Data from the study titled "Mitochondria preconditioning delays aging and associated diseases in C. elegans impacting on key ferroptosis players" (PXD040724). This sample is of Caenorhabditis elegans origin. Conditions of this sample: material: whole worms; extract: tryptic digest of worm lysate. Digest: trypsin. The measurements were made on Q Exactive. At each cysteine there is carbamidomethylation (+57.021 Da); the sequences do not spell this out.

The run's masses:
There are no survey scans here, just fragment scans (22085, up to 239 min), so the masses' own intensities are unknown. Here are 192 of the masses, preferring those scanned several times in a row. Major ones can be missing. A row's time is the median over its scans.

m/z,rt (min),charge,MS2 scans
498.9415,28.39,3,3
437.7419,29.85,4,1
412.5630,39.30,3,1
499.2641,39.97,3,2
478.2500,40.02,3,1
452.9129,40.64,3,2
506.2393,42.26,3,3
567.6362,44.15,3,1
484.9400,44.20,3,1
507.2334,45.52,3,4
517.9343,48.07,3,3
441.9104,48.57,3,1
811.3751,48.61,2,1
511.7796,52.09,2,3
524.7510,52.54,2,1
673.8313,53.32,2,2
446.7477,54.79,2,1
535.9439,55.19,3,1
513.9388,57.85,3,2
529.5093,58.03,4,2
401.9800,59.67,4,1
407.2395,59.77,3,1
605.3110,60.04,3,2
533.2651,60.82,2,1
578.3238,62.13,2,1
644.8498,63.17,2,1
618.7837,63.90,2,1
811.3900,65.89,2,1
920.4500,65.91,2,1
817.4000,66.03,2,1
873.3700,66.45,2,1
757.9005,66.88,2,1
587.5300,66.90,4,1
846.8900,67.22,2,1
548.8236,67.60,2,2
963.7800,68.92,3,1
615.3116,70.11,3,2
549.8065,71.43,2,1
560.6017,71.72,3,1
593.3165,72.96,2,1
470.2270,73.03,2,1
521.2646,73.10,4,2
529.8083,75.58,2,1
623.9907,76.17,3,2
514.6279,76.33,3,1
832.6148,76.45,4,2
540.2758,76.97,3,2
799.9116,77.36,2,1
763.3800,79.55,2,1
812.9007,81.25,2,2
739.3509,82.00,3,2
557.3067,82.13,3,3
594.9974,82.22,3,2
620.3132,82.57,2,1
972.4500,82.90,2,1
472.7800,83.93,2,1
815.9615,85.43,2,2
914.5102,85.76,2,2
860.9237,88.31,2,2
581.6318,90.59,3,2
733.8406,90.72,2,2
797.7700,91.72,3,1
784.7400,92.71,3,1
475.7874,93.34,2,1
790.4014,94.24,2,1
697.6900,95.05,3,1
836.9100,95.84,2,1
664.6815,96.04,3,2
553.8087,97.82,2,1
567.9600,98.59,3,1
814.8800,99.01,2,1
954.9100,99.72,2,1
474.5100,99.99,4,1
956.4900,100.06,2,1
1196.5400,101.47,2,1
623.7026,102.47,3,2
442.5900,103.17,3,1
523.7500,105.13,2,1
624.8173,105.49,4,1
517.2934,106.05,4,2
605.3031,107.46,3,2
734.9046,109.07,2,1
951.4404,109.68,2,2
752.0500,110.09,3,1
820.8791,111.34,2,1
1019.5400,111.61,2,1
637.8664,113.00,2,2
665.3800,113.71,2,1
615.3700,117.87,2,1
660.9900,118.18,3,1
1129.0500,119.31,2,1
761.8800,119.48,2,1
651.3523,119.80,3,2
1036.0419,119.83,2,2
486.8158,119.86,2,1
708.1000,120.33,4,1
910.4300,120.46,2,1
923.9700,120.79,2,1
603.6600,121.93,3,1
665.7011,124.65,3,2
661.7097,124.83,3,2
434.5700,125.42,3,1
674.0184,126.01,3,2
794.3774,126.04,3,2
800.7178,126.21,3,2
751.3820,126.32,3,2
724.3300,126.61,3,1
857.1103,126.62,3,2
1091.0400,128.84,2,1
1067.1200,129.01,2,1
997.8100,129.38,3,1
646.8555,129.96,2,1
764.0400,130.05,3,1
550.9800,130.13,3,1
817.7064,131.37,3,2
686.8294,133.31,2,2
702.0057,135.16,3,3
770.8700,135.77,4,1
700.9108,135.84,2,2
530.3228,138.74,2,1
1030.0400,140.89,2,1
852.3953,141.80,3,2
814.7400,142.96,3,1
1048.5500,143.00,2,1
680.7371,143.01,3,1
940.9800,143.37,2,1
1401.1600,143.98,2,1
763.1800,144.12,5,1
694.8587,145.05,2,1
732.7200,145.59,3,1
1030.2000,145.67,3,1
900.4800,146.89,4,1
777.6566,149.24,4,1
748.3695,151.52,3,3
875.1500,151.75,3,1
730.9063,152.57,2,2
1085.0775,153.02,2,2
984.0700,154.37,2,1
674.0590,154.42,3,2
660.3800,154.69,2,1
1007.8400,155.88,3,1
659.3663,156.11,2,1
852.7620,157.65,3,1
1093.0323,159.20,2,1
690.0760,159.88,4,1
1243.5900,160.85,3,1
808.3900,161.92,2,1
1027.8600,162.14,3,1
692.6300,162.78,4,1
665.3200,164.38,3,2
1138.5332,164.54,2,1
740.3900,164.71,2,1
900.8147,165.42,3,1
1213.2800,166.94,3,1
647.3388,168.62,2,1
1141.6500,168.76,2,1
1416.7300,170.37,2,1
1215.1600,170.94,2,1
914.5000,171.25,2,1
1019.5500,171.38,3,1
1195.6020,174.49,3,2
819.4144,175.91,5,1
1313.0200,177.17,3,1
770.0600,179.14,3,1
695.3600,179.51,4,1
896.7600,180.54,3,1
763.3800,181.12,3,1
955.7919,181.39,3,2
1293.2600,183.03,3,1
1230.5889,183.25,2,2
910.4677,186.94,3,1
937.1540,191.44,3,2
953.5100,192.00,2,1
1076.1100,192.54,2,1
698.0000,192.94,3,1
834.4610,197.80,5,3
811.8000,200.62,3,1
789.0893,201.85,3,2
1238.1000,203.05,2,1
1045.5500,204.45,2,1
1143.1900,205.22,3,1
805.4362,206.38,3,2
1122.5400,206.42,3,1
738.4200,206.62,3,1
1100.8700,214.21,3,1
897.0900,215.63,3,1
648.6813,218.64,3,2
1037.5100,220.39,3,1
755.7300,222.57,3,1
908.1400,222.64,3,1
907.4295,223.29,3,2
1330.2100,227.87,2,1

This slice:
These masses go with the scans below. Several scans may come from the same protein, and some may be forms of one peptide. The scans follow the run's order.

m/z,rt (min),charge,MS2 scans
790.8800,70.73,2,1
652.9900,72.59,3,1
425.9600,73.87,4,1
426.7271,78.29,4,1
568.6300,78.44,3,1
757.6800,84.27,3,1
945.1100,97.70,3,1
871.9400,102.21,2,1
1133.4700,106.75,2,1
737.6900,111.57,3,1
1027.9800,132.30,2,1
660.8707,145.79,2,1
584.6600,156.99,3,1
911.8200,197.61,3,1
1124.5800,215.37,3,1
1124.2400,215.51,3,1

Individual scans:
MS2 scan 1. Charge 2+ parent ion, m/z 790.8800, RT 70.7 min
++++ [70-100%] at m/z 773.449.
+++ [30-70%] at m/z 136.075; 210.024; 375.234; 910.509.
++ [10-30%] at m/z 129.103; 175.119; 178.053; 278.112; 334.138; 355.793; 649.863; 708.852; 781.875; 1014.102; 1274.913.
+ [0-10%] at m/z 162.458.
Proposed peptides: {"YNDNYHGLIDTVR as its M+1 isotope": "98%"}
Source protein: Alpha-carbonic anhydrase domain-containing protein (cah-4, Q21614)
Peak assignments:
136.075 → immonium Y
175.119 → y_1
278.112 → b_2
375.234 → y_3
708.852 → y_12++
773.449 → y_7
910.509 → y_8

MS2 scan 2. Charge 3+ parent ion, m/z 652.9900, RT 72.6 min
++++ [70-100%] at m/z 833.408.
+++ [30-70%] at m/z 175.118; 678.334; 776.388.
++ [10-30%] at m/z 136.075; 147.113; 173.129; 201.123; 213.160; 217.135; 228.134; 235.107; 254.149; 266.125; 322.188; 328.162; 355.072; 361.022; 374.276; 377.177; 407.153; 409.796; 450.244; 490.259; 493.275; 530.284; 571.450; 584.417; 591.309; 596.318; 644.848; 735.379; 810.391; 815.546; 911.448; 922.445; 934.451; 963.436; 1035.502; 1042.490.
Proposed peptides: {"ALHQPMPFTTGGQTISDR": "99%"}
Source protein: Phosphatidylinositol-binding clathrin assembly protein unc-11 (unc-11, Q9XZI6)
Peak assignments:
173.129 → IS-CO internal
175.118 → y_1
201.123 → IS internal
266.125 → HQ internal
322.188 → b_3
377.177 → y_3
450.244 → b_4
490.259 → y_4
591.309 → y_5
678.334 → b_6
776.388 → y_7
833.408 → y_8
922.445 → b_8
934.451 → y_9
1035.502 → y_10

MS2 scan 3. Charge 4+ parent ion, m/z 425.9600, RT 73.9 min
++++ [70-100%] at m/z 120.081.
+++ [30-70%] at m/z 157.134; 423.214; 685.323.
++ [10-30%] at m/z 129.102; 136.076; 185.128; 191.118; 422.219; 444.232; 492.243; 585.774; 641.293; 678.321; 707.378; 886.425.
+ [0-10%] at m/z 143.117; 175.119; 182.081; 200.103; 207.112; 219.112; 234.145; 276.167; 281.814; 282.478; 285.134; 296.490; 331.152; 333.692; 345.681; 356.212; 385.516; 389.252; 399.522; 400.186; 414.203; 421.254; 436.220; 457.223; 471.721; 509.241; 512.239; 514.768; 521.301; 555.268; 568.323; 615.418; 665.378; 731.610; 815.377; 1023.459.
Proposed peptides: {"FALAQFHAHWGSNSK": "90%"}
Source protein: Alpha-carbonic anhydrase domain-containing protein (cah-4, Q21614)
Peak assignments:
120.081 → immonium F
129.102 → y_1-H2O
157.134 → AL-CO internal
185.128 → AL internal
191.118 → a_2
200.103 → AQ internal
219.112 → b_2
234.145 → y_2
285.134 → FH internal
331.152 → y_6-NH3++
457.223 → y_12+++
492.243 → y_5
512.239 → y_9++
585.774 → y_10++
641.293 → y_11-NH3++
678.321 → y_6
685.323 → y_12++
815.377 → y_7
886.425 → y_8

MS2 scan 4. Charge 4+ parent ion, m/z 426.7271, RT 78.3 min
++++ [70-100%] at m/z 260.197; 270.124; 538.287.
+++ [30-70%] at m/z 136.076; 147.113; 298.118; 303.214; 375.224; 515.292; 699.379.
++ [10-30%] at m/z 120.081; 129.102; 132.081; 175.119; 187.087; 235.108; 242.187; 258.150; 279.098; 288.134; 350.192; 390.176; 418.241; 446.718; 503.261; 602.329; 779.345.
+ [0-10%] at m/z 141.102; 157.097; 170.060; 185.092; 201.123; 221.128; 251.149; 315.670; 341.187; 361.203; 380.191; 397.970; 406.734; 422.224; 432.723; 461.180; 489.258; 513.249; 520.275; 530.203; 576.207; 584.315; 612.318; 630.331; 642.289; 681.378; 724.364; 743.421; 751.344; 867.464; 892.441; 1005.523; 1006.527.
Proposed peptides: {"DFHIEHLLPSPDKR": "99%"}
Source protein: Alpha-carbonic anhydrase domain-containing protein (cah-4, Q21614)
Peak assignments:
120.081 → immonium F
175.119 → y_1
235.108 → a_2
258.150 → y_4++
303.214 → y_2
341.187 → y_6-H2O++
350.192 → y_6++
361.203 → y_12++++
380.191 → HIE internal
390.176 → b_6++
397.970 → y_13++++
406.734 → y_7++
418.241 → y_3
422.224 → parent-H2O++++
446.718 → b_7++
503.261 → b_8++
513.249 → b_4
515.292 → y_4
584.315 → y_5-H2O
602.329 → y_5
642.289 → b_5
681.378 → y_6-H2O
699.379 → y_6
779.345 → b_6
892.441 → b_7
1005.523 → b_8
1006.527 → b_8 iso1

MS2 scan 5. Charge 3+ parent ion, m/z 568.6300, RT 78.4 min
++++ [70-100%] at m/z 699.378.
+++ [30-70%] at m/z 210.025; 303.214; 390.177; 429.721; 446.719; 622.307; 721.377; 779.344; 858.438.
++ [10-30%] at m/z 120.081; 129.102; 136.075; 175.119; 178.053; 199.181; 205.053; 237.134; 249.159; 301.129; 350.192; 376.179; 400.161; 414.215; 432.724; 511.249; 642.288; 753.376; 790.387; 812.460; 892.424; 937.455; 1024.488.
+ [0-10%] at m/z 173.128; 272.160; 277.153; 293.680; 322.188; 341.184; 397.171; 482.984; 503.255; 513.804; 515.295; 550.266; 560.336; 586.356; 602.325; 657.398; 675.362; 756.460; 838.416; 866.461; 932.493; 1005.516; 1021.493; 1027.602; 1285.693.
Same neutral mass as scan 4, in a different charge state and at about the same time. Shared peaks include that scan's b_8, b_8++, y_1, y_2, y_4, y_5, y_6 and y_6++.
Proposed peptides: {"DFHIEHLLPSPDKR": "90%"}
Source protein: Alpha-carbonic anhydrase domain-containing protein (cah-4, Q21614)
Peak assignments:
120.081 → immonium F
175.119 → y_1
303.214 → y_2
341.184 → y_6-H2O++
350.192 → y_6++
390.177 → b_6++
397.171 → PSPD internal
400.161 → b_3
446.719 → b_7++
503.255 → b_8++
515.295 → y_4
602.325 → y_5
642.288 → b_5
699.378 → y_6
779.344 → b_6
812.460 → y_7
892.424 → b_7
1005.516 → b_8

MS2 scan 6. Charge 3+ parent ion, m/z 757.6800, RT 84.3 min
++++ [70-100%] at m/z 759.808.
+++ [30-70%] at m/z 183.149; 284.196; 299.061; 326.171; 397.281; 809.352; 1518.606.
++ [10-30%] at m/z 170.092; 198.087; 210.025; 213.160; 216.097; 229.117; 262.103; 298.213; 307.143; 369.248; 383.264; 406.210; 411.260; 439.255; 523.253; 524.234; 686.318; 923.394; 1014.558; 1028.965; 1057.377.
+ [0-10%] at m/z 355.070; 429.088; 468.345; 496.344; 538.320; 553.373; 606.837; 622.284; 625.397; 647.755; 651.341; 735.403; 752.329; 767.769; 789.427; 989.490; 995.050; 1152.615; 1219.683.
Proposed peptides: {"QSPIDIVPQHVCCDTDVCK": "90%"}
Source protein: Alpha-carbonic anhydrase domain-containing protein (cah-4, Q21614)
Peak assignments:
198.087 → b_2-H2O
216.097 → b_2
307.143 → y_2
326.171 → PID internal
406.210 → y_3
439.255 → PIDI internal
523.253 → b_5-H2O
524.234 → b_5-NH3
538.320 → PIDIV internal
622.284 → y_5
735.403 → b_7-H2O
759.808 → y_12++
923.394 → y_15++
1057.377 → y_8
1518.606 → y_12

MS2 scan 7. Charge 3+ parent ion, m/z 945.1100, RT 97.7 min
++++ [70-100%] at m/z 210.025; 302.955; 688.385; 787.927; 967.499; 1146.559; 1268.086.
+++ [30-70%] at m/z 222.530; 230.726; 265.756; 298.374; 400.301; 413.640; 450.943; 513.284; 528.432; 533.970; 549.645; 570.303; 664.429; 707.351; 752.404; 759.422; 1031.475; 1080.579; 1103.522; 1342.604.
Proposed peptides: {"IGEDQSAEDAEDGPPELLFIHGGHTAK": "60%"}
Source protein: Probable histone-binding protein lin-53 (lin-53, P90916), if the peptide is right
Peak assignments:
513.284 → y_5
570.303 → y_6
707.351 → y_7
967.499 → y_9
1080.579 → y_10

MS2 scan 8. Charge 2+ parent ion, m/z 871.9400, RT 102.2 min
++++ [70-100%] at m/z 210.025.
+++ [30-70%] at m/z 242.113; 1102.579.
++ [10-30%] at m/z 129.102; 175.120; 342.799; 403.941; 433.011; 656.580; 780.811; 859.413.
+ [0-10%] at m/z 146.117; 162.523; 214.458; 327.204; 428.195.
Proposed peptides: {"(ac)-AQWNVSQEDKNLLR": "60%"}
Source protein: Transmembrane protein 199 (CELE_F09E5.11, Q19259), if the peptide is right
Peak assignments:
175.120 → y_1
242.113 → b_2
428.195 → b_3
1102.579 → y_9

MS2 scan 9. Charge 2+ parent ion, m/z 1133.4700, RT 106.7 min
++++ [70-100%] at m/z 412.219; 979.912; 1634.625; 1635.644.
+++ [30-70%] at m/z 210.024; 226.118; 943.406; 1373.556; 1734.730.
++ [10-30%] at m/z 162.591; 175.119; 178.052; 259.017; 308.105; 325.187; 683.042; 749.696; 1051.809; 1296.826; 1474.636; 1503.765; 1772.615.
Proposed peptides: {"FCPQVCTGGGCVCQEGFFR": "90%"}
Source protein: Follistatin-like domain-containing protein (CELE_Y69H2.3, A8WI97)
Peak assignments:
175.119 → y_1
226.118 → PQ internal
308.105 → b_2
325.187 → PQV internal
943.406 → y_7
979.912 → y_17++
1373.556 → y_12
1474.636 → y_13
1634.625 → y_14

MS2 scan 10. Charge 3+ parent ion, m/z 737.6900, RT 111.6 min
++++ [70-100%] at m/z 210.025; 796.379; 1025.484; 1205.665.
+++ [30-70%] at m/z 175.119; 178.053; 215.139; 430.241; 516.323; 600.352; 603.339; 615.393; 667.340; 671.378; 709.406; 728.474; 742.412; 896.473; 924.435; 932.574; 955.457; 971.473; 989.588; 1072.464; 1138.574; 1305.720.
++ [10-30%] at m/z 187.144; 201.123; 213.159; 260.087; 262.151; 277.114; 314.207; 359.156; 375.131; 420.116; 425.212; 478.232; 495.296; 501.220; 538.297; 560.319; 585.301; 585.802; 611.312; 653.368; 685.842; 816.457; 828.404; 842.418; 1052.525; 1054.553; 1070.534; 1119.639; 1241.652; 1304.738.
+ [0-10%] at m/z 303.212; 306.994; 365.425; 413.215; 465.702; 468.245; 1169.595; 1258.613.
Proposed peptides: {"SGDCCDVLVSEGGFLVNVKR": "99%"}
Source protein: Alpha-carbonic anhydrase domain-containing protein (cah-4, Q21614)
Peak assignments:
175.119 → y_1
260.087 → b_3
303.212 → y_2
375.131 → CDV internal
420.116 → b_4
495.296 → y_9++
516.323 → y_4
603.339 → y_11++
615.393 → y_5
709.406 → y_13++
728.474 → y_6
816.457 → y_15++
896.473 → y_16++
932.574 → y_8
989.588 → y_9
1025.484 → y_18-NH3++
1205.665 → y_11
1304.738 → y_12

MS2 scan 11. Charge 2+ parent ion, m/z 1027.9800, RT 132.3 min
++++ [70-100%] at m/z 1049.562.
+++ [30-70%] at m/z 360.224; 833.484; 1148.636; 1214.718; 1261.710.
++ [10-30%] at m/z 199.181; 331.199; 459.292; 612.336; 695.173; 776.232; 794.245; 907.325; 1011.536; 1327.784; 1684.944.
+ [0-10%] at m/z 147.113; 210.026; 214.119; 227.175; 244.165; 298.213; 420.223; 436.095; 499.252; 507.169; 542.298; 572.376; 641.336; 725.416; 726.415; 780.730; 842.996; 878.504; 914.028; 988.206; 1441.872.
Compared with scan 10, the neutral mass is about 156.10 Da lighter. Shifted by that mass: that scan's y_2 to 147.113 (y_1 here), y_4 to 360.224 (y_3 here), y_5 to 459.292 (y_4 here), y_6 to 572.376 (y_5 here), y_9 to 833.484 (y_8 here).
Proposed peptides: {"SGDCCDVLVSEGGFLVNVK": "99%"}
Source protein: Alpha-carbonic anhydrase domain-containing protein (cah-4, Q21614)
Peak assignments:
147.113 → y_1
214.119 → VN internal
360.224 → y_3
436.095 → DCC internal
459.292 → y_4
572.376 → y_5
695.173 → b_6
776.232 → b_7-H2O
794.245 → b_7
833.484 → y_8
907.325 → b_8
1049.562 → y_10
1148.636 → y_11
1261.710 → y_12

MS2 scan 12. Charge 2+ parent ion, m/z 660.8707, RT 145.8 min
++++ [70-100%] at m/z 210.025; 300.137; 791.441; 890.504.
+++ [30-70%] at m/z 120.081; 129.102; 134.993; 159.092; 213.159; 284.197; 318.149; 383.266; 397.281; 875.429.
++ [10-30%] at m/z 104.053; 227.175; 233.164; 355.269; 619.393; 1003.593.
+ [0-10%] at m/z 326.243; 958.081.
Proposed peptides: {"MSVLVGDFILAR": "90%"}
Source protein: All trans-polyprenyl-diphosphate synthase PDSS1 (coq-1, P91093)
Peak assignments:
104.053 → immonium M
120.081 → immonium F
213.159 → VL internal
227.175 → IL internal
300.137 → b_3-H2O
318.149 → b_3
619.393 → y_5
791.441 → y_7
890.504 → y_8
1003.593 → y_9

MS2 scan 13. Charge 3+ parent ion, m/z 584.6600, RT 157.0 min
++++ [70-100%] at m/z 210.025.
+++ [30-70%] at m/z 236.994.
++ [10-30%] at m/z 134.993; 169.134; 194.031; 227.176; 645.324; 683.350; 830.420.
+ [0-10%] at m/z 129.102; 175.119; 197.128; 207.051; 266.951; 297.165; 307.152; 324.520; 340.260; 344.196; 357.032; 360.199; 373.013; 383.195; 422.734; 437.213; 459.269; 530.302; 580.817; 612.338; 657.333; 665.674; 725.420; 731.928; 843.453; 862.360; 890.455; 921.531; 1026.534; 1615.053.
Proposed peptides: {"TKLPDGIPVFVFFDR as its M+1 isotope": "90%"}
Source protein: Transmembrane protein 199 (CELE_F09E5.11, Q19259)
Peak assignments:
175.119 → y_1
437.213 → y_3
612.338 → b_6
683.350 → y_5
725.420 → b_7
830.420 → y_6
921.531 → b_9
1026.534 → y_8

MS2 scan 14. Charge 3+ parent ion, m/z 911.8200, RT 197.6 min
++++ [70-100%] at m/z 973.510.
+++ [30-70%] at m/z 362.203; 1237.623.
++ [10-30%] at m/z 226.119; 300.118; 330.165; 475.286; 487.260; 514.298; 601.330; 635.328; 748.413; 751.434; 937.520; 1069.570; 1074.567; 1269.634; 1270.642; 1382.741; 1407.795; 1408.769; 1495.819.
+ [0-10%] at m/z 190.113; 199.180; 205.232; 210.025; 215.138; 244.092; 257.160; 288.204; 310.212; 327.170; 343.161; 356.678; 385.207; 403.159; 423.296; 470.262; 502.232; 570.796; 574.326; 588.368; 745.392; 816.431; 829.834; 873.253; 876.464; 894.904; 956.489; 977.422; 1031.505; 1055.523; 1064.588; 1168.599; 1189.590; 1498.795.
Proposed peptides: no reliable match
A peptide near this m/z would explain some peaks: LLNEVEMAEMEENEMWYLISQK [z=3] - y_3 362.203, b_4 470.262, y_4 475.286, y_5 588.368, y_6 751.434, y_7 937.520

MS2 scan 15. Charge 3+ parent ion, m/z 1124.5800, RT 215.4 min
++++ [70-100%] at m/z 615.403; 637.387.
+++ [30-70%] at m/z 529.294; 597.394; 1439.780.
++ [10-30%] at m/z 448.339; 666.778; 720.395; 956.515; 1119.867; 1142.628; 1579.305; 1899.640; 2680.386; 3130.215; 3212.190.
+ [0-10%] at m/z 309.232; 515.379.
Proposed peptides: {"NTPFLYDLVMTHALEWPSLSVQWLPDVAK as its M+1 isotope": "55%"}
Source protein: Probable histone-binding protein lin-53 (lin-53, P90916), if the peptide is right
Peak assignments:
529.294 → y_5
720.395 → y_13++
956.515 → y_8
1439.780 → y_13

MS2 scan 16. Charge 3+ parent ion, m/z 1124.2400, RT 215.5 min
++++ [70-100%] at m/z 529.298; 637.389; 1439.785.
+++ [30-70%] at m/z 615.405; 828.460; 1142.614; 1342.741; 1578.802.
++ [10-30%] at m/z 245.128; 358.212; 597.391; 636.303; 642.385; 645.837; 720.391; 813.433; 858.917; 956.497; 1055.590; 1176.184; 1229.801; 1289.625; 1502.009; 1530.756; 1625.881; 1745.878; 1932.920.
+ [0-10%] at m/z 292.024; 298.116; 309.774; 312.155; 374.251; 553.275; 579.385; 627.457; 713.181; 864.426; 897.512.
Proposed peptides: {"NTPFLYDLVMTHALEWPSLSVQWLPDVAK": "90%"}
Source protein: Probable histone-binding protein lin-53 (lin-53, P90916)
Peak assignments:
245.128 → PF internal
312.155 → PDV internal
358.212 → PFL internal
529.298 → y_5
636.303 → PFLYD internal
642.385 → y_6
720.391 → y_13++
813.433 → y_14++
828.460 → y_7
864.426 → b_15-H2O++
1055.590 → y_9
1142.614 → y_10
1342.741 → y_12
1439.785 → y_13
1625.881 → y_14
1745.878 → b_15

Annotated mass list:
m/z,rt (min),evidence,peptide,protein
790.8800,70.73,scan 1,YNDNYHGLIDTVR as its M+1 isotope,cah-4
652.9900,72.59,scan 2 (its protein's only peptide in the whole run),ALHQPMPFTTGGQTISDR,unc-11 (rests on one peptide)
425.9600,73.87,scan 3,FALAQFHAHWGSNSK,cah-4
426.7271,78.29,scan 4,DFHIEHLLPSPDKR,cah-4
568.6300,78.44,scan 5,DFHIEHLLPSPDKR,cah-4
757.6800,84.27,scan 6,QSPIDIVPQHVCCDTDVCK,cah-4
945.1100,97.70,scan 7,IGEDQSAEDAEDGPPELLFIHGGHTAK (uncertain),"lin-53, if the peptide is right"
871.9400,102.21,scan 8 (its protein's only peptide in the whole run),(ac)-AQWNVSQEDKNLLR (uncertain),"Transmembrane protein 199 (Q19259), if the peptide is right (rests on one peptide)"
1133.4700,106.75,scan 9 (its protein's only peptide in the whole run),FCPQVCTGGGCVCQEGFFR,Follistatin-like domain-containing protein (A8WI97) (rests on one peptide)
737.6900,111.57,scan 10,SGDCCDVLVSEGGFLVNVKR,cah-4
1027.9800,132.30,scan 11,SGDCCDVLVSEGGFLVNVK,cah-4
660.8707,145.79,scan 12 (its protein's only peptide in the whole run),MSVLVGDFILAR,coq-1 (rests on one peptide)
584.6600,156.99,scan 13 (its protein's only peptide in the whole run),TKLPDGIPVFVFFDR as its M+1 isotope,Transmembrane protein 199 (Q19259) (rests on one peptide)
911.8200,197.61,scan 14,unlabelled,-
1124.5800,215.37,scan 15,NTPFLYDLVMTHALEWPSLSVQWLPDVAK as its M+1 isotope (uncertain),"lin-53, if the peptide is right"
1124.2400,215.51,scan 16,NTPFLYDLVMTHALEWPSLSVQWLPDVAK,lin-53

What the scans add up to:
- Scans 1, 3, 4, 5, 6, 10 and 11: 6 peptides of Alpha-carbonic anhydrase domain-containing protein (cah-4, Q21614). These scans cover residues 52-70, 80-99, 115-129, 179-191 and 205-218 of its 280 residues.